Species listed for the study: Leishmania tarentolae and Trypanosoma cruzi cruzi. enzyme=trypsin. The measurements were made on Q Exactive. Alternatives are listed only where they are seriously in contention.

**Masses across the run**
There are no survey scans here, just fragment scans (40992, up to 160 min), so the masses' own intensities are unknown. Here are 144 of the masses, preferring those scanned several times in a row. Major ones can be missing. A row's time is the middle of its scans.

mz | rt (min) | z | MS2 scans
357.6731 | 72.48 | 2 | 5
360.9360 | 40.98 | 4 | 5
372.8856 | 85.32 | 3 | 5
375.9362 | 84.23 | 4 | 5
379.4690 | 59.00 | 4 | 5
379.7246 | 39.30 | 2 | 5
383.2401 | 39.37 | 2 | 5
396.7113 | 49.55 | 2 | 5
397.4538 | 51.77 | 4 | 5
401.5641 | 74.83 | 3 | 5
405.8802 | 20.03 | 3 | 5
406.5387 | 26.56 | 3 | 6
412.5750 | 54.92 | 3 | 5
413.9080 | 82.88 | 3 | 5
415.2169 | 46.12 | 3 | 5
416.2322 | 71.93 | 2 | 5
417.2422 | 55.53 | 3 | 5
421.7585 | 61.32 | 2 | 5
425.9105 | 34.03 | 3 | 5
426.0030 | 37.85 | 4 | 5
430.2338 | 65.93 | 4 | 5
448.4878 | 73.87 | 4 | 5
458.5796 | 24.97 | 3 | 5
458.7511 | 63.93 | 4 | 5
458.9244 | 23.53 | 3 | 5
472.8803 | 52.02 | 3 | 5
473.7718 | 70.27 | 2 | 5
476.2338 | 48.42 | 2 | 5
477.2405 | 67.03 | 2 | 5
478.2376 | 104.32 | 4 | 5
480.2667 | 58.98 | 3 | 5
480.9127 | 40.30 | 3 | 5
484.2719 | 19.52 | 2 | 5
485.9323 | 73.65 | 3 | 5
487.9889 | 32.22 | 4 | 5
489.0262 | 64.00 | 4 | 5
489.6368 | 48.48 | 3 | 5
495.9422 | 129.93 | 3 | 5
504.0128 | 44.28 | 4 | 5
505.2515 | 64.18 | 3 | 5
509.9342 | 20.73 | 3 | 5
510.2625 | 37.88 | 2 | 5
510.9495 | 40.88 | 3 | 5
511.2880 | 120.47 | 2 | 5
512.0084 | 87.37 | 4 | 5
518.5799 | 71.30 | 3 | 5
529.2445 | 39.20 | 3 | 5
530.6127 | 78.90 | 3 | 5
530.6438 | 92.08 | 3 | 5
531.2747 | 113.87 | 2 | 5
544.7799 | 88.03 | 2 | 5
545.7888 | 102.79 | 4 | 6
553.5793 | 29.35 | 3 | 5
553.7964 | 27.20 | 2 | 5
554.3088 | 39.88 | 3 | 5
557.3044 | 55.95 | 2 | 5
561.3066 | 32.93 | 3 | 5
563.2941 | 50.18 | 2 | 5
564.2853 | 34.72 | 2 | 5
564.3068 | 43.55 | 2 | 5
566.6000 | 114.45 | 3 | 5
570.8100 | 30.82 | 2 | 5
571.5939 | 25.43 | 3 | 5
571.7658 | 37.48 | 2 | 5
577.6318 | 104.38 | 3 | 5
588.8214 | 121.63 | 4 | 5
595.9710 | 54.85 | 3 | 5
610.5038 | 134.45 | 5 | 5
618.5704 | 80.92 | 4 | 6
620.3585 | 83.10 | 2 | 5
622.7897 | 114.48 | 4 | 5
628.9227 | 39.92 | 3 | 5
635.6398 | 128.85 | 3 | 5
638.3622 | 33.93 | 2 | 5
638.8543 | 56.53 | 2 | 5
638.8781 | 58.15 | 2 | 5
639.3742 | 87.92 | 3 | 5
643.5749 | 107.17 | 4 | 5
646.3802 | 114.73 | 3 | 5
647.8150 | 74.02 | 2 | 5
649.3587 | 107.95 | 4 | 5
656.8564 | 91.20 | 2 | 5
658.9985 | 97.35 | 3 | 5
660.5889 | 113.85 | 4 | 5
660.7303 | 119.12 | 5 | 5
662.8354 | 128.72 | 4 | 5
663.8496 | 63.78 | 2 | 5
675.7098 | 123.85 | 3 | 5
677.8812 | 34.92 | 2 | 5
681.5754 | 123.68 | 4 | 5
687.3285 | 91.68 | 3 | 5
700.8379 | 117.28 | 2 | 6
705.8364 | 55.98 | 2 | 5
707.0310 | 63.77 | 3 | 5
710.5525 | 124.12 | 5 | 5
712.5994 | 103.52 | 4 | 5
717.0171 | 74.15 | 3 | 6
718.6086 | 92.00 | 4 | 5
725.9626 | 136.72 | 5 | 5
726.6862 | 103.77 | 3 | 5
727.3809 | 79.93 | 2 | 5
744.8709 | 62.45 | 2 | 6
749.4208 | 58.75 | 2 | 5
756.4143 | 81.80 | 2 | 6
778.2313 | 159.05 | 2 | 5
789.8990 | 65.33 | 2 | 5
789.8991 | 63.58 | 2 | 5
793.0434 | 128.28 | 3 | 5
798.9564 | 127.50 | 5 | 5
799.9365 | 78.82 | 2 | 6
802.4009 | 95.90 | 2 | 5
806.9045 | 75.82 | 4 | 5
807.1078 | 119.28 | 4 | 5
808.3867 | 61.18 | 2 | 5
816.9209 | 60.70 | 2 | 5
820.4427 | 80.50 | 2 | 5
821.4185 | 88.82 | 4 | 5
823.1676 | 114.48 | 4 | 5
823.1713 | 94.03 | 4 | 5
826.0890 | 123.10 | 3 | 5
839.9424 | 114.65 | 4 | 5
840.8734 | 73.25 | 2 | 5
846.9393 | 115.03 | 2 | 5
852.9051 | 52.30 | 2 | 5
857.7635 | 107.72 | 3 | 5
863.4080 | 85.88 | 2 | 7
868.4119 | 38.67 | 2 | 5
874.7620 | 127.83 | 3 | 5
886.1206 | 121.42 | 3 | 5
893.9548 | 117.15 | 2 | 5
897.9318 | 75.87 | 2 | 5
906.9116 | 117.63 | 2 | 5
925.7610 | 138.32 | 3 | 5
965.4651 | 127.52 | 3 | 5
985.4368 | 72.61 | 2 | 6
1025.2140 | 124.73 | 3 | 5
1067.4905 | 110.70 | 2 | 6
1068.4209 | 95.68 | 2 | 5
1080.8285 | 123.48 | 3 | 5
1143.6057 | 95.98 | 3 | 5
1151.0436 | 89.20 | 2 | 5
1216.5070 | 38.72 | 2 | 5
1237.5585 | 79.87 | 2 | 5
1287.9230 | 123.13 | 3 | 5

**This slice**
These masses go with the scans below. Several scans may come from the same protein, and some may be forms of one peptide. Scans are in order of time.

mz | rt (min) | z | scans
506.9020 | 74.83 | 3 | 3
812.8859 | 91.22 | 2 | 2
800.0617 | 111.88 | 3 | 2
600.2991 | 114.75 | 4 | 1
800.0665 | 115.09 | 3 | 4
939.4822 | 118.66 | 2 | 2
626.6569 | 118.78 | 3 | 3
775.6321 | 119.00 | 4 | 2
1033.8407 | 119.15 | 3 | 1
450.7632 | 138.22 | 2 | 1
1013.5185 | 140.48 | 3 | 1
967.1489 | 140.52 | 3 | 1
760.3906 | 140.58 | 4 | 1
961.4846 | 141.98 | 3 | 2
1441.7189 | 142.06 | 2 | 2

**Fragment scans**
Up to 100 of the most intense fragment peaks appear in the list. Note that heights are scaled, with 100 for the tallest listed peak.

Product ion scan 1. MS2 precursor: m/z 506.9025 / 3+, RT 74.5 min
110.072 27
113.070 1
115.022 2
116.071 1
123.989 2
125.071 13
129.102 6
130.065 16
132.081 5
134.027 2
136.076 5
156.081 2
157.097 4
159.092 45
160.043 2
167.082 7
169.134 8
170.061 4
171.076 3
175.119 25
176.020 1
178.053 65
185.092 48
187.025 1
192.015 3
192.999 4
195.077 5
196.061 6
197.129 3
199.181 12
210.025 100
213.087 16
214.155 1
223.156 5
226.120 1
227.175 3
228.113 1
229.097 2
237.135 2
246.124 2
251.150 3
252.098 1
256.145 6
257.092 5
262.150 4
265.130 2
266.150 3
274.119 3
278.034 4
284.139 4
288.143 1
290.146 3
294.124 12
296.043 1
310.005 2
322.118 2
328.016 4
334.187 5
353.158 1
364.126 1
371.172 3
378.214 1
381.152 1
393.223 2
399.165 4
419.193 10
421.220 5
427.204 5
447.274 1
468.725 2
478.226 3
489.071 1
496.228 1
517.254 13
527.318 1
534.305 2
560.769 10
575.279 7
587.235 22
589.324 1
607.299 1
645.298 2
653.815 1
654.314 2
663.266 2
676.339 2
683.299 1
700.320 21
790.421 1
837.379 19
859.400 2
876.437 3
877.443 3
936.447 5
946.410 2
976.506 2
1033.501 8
Fragment annotation: immonium H 110.072, immonium W 159.092, PV-CO internal 169.134, y1 175.119, a2 185.092, b2-H2O 195.077, PV internal 197.129, b2 213.087, HI-CO internal 223.156, VH internal 237.135, WS-CO internal 246.124, HI internal 251.150, PW-CO internal 256.145, WS internal 274.119, PW internal 284.139, y2 290.146, y4 2+ 294.124, PVH internal 334.187, a3 371.172, b3-H2O 381.152, b3 399.165, y6 2+ 419.193, SPVH internal 421.220, y3 427.204, PVHI internal 447.274, y7 2+ 468.725, y8 2+ 517.254, y9 2+ 560.769, y4 587.235, PVHIC(cam) internal 607.299, y10-NH3 2+ 645.298, y10 2+ 653.815, y10 2+ iso1 654.314, y5-NH3 683.299, y5 700.320, y6 837.379, y7 936.447, y8 1033.501
Assignment: DPWSPVHIC(cam)HDR (99%)

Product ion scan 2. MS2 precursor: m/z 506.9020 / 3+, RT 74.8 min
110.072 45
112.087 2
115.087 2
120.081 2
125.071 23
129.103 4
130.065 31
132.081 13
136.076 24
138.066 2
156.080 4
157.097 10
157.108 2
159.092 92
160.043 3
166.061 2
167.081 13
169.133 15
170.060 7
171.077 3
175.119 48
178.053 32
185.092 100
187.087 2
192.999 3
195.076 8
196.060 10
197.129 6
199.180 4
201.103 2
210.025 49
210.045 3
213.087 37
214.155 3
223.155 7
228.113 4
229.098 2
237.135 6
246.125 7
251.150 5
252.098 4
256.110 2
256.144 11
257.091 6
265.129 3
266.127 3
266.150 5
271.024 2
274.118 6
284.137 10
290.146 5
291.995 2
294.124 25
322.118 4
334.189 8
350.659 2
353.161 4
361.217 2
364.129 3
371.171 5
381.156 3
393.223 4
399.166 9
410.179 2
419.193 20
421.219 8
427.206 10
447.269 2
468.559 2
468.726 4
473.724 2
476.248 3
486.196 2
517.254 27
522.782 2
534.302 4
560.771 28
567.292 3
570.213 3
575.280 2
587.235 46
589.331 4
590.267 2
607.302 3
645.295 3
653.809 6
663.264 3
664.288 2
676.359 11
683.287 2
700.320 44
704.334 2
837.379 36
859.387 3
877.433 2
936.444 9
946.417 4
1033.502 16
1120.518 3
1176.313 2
Same precursor as scan 1 and at about the same time. The peaks in common include scan 1's y6, y6 2+, y7, y7 2+, y8, y8 2+, y9 2+ and y10 2+.
Fragment annotation: immonium H 110.072, immonium R-NH3 112.087, y1-H2O 157.108, immonium W 159.092, PV-CO internal 169.133, y1 175.119, a2 185.092, b2-H2O 195.076, PV internal 197.129, b2 213.087, HI-CO internal 223.155, VH internal 237.135, WS-CO internal 246.125, HI internal 251.150, WS-H2O internal 256.110, WS internal 274.118, y2 290.146, y4 2+ 294.124, PVH internal 334.189, y5 2+ 350.659, a3 371.171, b3-H2O 381.156, b3 399.166, y3-NH3 410.179, y6 2+ 419.193, SPVH internal 421.219, y3 427.206, PVHI internal 447.269, y11 3+ 468.559, y7 2+ 468.726, b4 486.196, y8 2+ 517.254, y9 2+ 560.771, PWSPV internal 567.292, y4-NH3 570.213, y4 587.235, PVHIC(cam) internal 607.302, y10-NH3 2+ 645.295, y10 2+ 653.809, y5-NH3 683.287, y5 700.320, y6 837.379, y7 936.444, y8 1033.502
Assignment: DPWSPVHIC(cam)HDR (99%)

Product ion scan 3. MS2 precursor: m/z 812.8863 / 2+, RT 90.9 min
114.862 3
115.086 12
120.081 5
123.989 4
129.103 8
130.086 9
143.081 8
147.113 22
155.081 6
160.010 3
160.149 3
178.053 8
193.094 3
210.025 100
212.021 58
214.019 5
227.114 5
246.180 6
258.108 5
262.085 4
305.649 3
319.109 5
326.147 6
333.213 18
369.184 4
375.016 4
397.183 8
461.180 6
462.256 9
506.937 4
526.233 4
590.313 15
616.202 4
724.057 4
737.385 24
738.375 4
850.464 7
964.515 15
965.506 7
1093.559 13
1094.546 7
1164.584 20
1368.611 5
Fragment annotation: a2 115.086, immonium F 120.081, y1-H2O 129.103, y1-NH3 130.086, b2 143.081, y1 147.113, y2 246.180, GGM(ox) internal 262.085, GGGM(ox) internal 319.109, y3 333.213, b6-CH4SO 397.183, b6 461.180, y4 462.256, y5 590.313, y6 737.385, y7 850.464, y8 964.515, y9 1093.559, y10 1164.584
Assignment: AAGGGM(ox)AENLFQESVK (99%)

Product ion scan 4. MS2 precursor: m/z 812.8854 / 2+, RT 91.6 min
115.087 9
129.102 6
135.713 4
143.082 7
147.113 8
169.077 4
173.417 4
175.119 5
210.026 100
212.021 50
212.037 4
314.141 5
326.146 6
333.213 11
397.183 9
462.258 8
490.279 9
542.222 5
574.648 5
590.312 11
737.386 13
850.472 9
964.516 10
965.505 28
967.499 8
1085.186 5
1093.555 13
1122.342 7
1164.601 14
The same precursor as scan 3. The peaks in common include scan 3's y3, y4, y5, y6, y7, y8, y9 and y10.
Fragment annotation: a2 115.087, y1-H2O 129.102, b2 143.082, y1 147.113, b5 314.141, y3 333.213, b6-CH4SO 397.183, y4 462.258, y5 590.312, y6 737.386, y7 850.472, y8 964.516, y9 1093.555, y10 1164.601
Assignment: AAGGGM(ox)AENLFQESVK (99%)

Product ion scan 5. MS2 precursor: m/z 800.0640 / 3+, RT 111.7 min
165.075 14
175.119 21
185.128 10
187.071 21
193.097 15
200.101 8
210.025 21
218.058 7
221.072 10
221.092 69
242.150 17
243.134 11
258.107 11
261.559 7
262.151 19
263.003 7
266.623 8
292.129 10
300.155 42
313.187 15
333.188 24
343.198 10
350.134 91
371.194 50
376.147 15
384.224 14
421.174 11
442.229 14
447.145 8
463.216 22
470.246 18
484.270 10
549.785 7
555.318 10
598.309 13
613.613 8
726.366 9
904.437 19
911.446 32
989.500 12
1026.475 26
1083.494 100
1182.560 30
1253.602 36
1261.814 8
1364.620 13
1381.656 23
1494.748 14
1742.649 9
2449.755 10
Fragment annotation: y1 175.119, LA internal 185.128, GE internal 187.071, a2 193.097, QA internal 200.101, b2 221.092, IQ internal 242.150, EL internal 243.134, ADA internal 258.107, y2 262.151, GEL internal 300.155, AIQ internal 313.187, y3 333.188, b3 350.134, GELA internal 371.194, AIQA internal 384.224, b4 463.216, y4 470.246, y5 598.309, y6 726.366, b9 904.437, y8 911.446, y9 1026.475, y10 1083.494, y11 1182.560, y12 1253.602, y13-NH3 1364.620, y13 1381.656, y14 1494.748
Assignment: YGELADALAIQAVGDGQQQHASR (99%)

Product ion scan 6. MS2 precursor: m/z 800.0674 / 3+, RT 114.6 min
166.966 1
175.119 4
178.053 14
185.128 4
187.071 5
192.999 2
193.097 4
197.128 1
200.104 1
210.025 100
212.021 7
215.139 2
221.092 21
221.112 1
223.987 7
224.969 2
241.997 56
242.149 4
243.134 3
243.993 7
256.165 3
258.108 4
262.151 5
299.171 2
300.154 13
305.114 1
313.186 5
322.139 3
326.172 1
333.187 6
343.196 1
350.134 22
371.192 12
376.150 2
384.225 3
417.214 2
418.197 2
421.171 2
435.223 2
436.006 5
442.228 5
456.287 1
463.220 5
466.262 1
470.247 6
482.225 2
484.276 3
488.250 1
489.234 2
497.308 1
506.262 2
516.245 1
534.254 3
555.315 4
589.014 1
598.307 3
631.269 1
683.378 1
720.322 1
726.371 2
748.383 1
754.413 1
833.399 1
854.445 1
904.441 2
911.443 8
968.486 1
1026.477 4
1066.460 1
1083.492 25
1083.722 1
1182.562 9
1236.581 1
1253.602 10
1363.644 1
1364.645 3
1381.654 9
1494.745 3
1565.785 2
The same precursor as scan 5, but 3 min later. Recurring here: that scan's y6, y8, y9, y10, y11, y12, y13 and y14.
Fragment annotation: y1 175.119, a2 193.097, b2 221.092, ALA internal 256.165, ADA internal 258.108, y2 262.151, QAV internal 299.171, GEL internal 300.154, AIQ internal 313.186, a3 322.139, y3 333.187, b3 350.134, GELA internal 371.192, AIQA internal 384.225, a4 435.223, b4 463.220, y4 470.247, a5 506.262, b5-H2O 516.245, b5 534.254, y5 598.307, b6-H2O 631.269, b7 720.322, y6 726.371, b8 833.399, b9 904.441, y8 911.443, y19 2+ 968.486, y9 1026.477, y10-NH3 1066.460, y10 1083.492, y11 1182.562, y12-NH3 1236.581, y12 1253.602, y13-H2O 1363.644, y13-NH3 1364.645, y13 1381.654, y14 1494.745, y15 1565.785
Assignment: YGELADALAIQAVGDGQQQHASR (99%)

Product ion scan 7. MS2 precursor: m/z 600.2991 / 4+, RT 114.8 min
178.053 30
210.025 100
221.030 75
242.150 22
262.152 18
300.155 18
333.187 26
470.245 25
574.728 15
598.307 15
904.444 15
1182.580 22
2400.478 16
The same neutral mass as scan 5, in a different charge state, but 3 min later. Shared peaks include scan 5's b9, y2, y3, y4, y5 and y11.
Fragment annotation: y2 262.152, GEL internal 300.155, y3 333.187, y4 470.245, y5 598.307, b9 904.444, y11 1182.580
Assignment: YGELADALAIQAVGDGQQQHASR (90%)

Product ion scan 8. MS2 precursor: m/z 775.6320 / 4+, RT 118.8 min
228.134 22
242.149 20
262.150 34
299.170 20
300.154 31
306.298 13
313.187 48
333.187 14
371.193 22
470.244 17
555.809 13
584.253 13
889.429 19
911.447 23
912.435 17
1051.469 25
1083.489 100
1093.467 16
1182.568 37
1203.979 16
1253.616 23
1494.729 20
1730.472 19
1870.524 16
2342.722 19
Against scan 6, the neutral mass is about 701.32 Da heavier. Shared peaks include that scan's y2, y3, y4, y8, y10, y11, y12 and y14. Shifted by that mass: scan 6's b3 to 1051.469 (b10 here).
Fragment annotation: b3 228.134, IQ internal 242.149, y2 262.150, QAV internal 299.170, GEL internal 300.154, AIQ internal 313.187, y3 333.187, GELA internal 371.193, y4 470.244, y8 911.447, b10 1051.469, y10 1083.489, y11 1182.568, y12 1253.616, y14 1494.729
Assignment: GVATGC(cam)RYGELADALAIQAVGDGQQQHASR (90%)

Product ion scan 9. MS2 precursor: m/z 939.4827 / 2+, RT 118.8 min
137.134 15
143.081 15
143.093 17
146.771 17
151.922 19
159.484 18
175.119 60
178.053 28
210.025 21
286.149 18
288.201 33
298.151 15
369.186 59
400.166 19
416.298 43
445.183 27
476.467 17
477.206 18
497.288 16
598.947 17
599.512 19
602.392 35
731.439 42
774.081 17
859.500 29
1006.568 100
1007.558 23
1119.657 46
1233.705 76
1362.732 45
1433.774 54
Fragment annotation: b2 143.081, y1 175.119, y2 288.201, y3 416.298, b6 445.183, y5 602.392, y6 731.439, y7 859.500, y8 1006.568, y9 1119.657, y10 1233.705, y11 1362.732, y12 1433.774
Assignment: AAGGGMAENLFQESVKLR (99%)

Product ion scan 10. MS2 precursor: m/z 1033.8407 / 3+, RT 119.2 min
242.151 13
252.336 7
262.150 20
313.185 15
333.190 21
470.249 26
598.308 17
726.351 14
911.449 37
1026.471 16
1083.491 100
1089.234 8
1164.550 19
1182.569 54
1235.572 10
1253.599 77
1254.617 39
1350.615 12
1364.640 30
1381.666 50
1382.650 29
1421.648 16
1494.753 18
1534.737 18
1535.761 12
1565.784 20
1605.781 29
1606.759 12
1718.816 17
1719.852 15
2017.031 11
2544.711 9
The same neutral mass as scan 8, at another charge and at about the same time. Recurring here: scan 8's y2, y3, y4, y8, y10, y11, y12 and y14.
Fragment annotation: IQ internal 242.151, y2 262.150, y3 333.190, y4 470.249, y5 598.308, y8 911.449, y9 1026.471, y10 1083.491, b11 1164.550, y11 1182.569, b12 1235.572, y12 1253.599, b13 1350.615, y13-NH3 1364.640, y13 1381.666, b14 1421.648, y14 1494.753, b15 1534.737, y15 1565.784, b16 1605.781, b20 2017.031
Assignment: GVATGC(cam)RYGELADALAIQAVGDGQQQHASR (99%)

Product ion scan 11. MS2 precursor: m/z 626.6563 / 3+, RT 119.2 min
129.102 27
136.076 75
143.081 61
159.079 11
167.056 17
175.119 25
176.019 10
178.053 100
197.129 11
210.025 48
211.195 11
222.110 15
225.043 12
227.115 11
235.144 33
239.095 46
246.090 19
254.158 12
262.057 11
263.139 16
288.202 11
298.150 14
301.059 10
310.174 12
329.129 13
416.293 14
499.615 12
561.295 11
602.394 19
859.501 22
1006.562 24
Same neutral mass as scan 9, in a different charge state and at about the same time. Shared peaks include scan 9's b2, y1, y2, y3, y5, y7 and y8.
Fragment annotation: b2 143.081, y1 175.119, GGM internal 246.090, y2 288.202, y3 416.293, y5 602.394, y7 859.501, y8 1006.562
Assignment: AAGGGMAENLFQESVKLR (90%)

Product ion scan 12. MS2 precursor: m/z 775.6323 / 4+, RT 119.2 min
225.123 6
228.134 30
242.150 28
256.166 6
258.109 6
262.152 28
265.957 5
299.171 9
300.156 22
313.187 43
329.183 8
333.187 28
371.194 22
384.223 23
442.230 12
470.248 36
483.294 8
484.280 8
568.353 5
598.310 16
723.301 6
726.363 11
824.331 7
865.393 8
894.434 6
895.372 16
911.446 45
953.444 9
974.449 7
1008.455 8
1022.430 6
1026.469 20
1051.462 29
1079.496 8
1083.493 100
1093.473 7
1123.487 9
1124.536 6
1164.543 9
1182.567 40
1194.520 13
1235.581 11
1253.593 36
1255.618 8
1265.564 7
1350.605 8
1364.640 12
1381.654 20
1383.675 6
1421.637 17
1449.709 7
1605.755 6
Same neutral mass as scan 10, at another charge and at about the same time. Recurring here: scan 10's y4, y5, y8, y9, y10, y11, y12 and y13.
Fragment annotation: b3 228.134, IQ internal 242.150, ALA internal 256.166, ADA internal 258.109, y2 262.152, QAV internal 299.171, GEL internal 300.156, AIQ internal 313.187, b4 329.183, y3 333.187, GELA internal 371.194, AIQA internal 384.223, y4 470.248, y5 598.310, y6 726.363, b8 865.393, y8 911.446, y9-H2O 1008.455, y9 1026.469, b10 1051.462, y10 1083.493, b11 1164.543, y11 1182.567, b12 1235.581, y12 1253.593, b13 1350.605, y13-NH3 1364.640, y13 1381.654, b14 1421.637, b16 1605.755
Assignment: GVATGC(cam)RYGELADALAIQAVGDGQQQHASR (99%)

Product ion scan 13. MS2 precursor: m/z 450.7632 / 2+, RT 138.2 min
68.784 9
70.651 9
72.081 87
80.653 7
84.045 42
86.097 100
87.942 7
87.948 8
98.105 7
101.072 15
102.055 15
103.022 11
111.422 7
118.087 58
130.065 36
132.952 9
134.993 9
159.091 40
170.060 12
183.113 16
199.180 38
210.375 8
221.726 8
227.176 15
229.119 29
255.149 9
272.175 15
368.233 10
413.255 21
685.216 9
Fragment annotation: immonium V 72.081, immonium E-H2O 84.045, immonium L/I 86.097, immonium Q 101.072, immonium E 102.055, y1 118.087, immonium W 159.091, a2 199.180, b2 227.176, y2-H2O 229.119, b3 413.255
Assignment: ILWLQEV (90%)

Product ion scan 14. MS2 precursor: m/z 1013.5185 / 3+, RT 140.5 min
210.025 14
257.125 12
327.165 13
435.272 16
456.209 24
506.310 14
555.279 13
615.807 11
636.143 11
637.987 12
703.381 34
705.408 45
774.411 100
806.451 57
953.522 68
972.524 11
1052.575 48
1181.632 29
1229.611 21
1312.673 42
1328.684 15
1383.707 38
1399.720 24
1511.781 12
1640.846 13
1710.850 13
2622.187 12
Fragment annotation: QQ internal 257.125, PTQ internal 327.165, y3 435.272, PTQE internal 456.209, y4 506.310, PTQEV internal 555.279, b7 703.381, y7 705.408, b8 774.411, y8 806.451, y9 953.522, b10 972.524, y10 1052.575, y11 1181.632, b12 1229.611, y12 1312.673, b13 1328.684, y13 1383.707, b14 1399.720, y14 1511.781, y16 1710.850
Assignment: RTTTGSVAPTQEVAQQAMEVFTGAAAFLR (99%)

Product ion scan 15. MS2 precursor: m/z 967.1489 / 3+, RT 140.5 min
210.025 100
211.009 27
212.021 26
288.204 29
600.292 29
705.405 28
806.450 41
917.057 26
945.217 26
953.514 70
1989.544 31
Fragment annotation: y2 288.204, b7-H2O 600.292, y7 705.405, y8 806.450, y9 953.514
Assignment: TTTGSVAPTQEVAQQAM(ox)EVFTGAAAFLR picked at isotope +1 (60%)

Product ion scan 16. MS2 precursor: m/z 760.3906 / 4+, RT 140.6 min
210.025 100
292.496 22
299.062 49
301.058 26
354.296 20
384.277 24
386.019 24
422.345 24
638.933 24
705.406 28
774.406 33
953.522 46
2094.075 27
The same neutral mass as scan 14, at another charge and at about the same time. Recurring here: that scan's b8, y7 and y9.
Fragment annotation: y7 705.406, b8 774.406, y9 953.522
Assignment: RTTTGSVAPTQEVAQQAMEVFTGAAAFLR (60%)

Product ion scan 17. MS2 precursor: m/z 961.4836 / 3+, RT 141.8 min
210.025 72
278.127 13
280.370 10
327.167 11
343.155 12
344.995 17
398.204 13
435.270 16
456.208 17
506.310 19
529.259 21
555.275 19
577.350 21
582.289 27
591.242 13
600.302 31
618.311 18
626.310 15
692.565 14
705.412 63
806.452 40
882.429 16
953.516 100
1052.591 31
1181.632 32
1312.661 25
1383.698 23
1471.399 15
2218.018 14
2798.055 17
Against scan 14, this peptide measures about 156.10 Da lighter. Recurring here: scan 14's y4, y7, y8, y9, y10, y11, y12 and y13. Moved by the same mass: that scan's b8 to 618.311 (b7 here).
Fragment annotation: PTQ internal 327.167, b4-H2O 343.155, APTQ internal 398.204, y3 435.270, PTQE internal 456.208, y4 506.310, b6-H2O 529.259, PTQEV internal 555.275, y5 577.350, b7-H2O 600.302, b7 618.311, PTQEVA internal 626.310, y7 705.412, y8 806.452, y9 953.516, y10 1052.591, y11 1181.632, y12 1312.661, y13 1383.698, b22-NH3 2218.018
Assignment: TTTGSVAPTQEVAQQAMEVFTGAAAFLR (90%)

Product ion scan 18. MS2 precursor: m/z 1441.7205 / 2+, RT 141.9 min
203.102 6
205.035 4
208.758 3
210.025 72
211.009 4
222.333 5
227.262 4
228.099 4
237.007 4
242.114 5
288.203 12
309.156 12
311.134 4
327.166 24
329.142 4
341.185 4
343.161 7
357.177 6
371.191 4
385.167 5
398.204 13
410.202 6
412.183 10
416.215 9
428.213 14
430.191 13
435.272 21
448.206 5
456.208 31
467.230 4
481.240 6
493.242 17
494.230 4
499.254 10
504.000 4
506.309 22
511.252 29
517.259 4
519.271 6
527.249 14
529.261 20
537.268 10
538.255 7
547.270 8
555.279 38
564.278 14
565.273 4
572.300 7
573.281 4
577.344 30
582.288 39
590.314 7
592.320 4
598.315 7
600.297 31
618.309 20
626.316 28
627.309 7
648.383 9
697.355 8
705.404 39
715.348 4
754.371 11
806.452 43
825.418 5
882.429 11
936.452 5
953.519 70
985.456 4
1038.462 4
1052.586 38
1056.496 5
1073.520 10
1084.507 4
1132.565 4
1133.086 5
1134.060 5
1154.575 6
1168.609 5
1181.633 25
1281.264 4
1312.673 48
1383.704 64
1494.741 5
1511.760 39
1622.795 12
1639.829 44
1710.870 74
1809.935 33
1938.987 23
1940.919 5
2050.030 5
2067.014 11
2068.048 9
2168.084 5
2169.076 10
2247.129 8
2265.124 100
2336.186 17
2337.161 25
The same neutral mass as scan 17, at another charge and at about the same time. Recurring here: that scan's y5, y7, y8, y9, y10, y11, y12 and y13.
Fragment annotation: b2 203.102, y2 288.203, PTQ-H2O internal 309.156, PTQ internal 327.166, b4-H2O 343.161, QEV internal 357.177, APTQ internal 398.204, QEVA internal 428.213, b5-H2O 430.191, y3 435.272, b5 448.206, PTQE internal 456.208, y4 506.309, b6-H2O 529.261, b6 547.270, PTQEV internal 555.279, y5 577.344, a7 590.314, b7-H2O 600.297, b7 618.309, PTQEVA internal 626.316, y6 648.383, b8-H2O 697.355, y7 705.404, y8 806.452, y9 953.519, y10 1052.586, b11-NH3 1056.496, b11 1073.520, y21 2+ 1133.086, b12-H2O 1154.575, y22 2+ 1168.609, y11 1181.633, y12 1312.673, y13 1383.704, y14-NH3 1494.741, y14 1511.760, y15-NH3 1622.795, y15 1639.829, y16 1710.870, y17 1809.935, y18 1938.987, y19-NH3 2050.030, y19 2067.014, y20 2168.084, y20 iso1 2169.076, y21-H2O 2247.129, y21 2265.124, y22 2336.186
Assignment: TTTGSVAPTQEVAQQAMEVFTGAAAFLR (99%)

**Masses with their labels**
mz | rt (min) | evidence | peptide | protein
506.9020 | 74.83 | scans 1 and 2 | DPWSPVHIC(cam)HDR | Uncharacterized protein (A0A640KC04)
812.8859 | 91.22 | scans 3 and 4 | AAGGGM(ox)AENLFQESVK | Uncharacterized protein (A0A640KC04)
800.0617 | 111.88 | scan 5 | YGELADALAIQAVGDGQQQHASR | Uncharacterized protein (A0A640KC04)
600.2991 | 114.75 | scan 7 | YGELADALAIQAVGDGQQQHASR | Uncharacterized protein (A0A640KC04)
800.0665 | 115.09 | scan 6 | YGELADALAIQAVGDGQQQHASR | Uncharacterized protein (A0A640KC04)
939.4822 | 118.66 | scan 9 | AAGGGMAENLFQESVKLR | Uncharacterized protein (A0A640KC04)
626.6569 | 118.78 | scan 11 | AAGGGMAENLFQESVKLR | Uncharacterized protein (A0A640KC04)
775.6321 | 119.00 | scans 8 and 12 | GVATGC(cam)RYGELADALAIQAVGDGQQQHASR | Uncharacterized protein (A0A640KC04)
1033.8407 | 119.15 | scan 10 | GVATGC(cam)RYGELADALAIQAVGDGQQQHASR | Uncharacterized protein (A0A640KC04)
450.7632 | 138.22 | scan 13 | ILWLQEV | Uncharacterized protein (A0A640KC04)
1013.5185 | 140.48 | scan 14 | RTTTGSVAPTQEVAQQAMEVFTGAAAFLR | Uncharacterized protein (A0A640KC04)
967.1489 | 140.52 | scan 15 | TTTGSVAPTQEVAQQAM(ox)EVFTGAAAFLR picked at isotope +1 (uncertain) | Uncharacterized protein (A0A640KC04), if the peptide is right
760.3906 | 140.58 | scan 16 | RTTTGSVAPTQEVAQQAMEVFTGAAAFLR (uncertain) | Uncharacterized protein (A0A640KC04), if the peptide is right
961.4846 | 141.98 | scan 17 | TTTGSVAPTQEVAQQAMEVFTGAAAFLR | Uncharacterized protein (A0A640KC04)
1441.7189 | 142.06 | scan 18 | TTTGSVAPTQEVAQQAMEVFTGAAAFLR | Uncharacterized protein (A0A640KC04)

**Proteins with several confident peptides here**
- Scans 1, 2, 3, 4, 5, 6, 7, 8, 9, 10, 11, 12, 13, 14, 17 and 18: 8 peptides of Uncharacterized protein (LtaPh_1504100, A0A640KC04). These scans cover residues 391-402, 493-551, 646-663 and 680-686 of its 686 residues. Scans 15 and 16 may belong here too.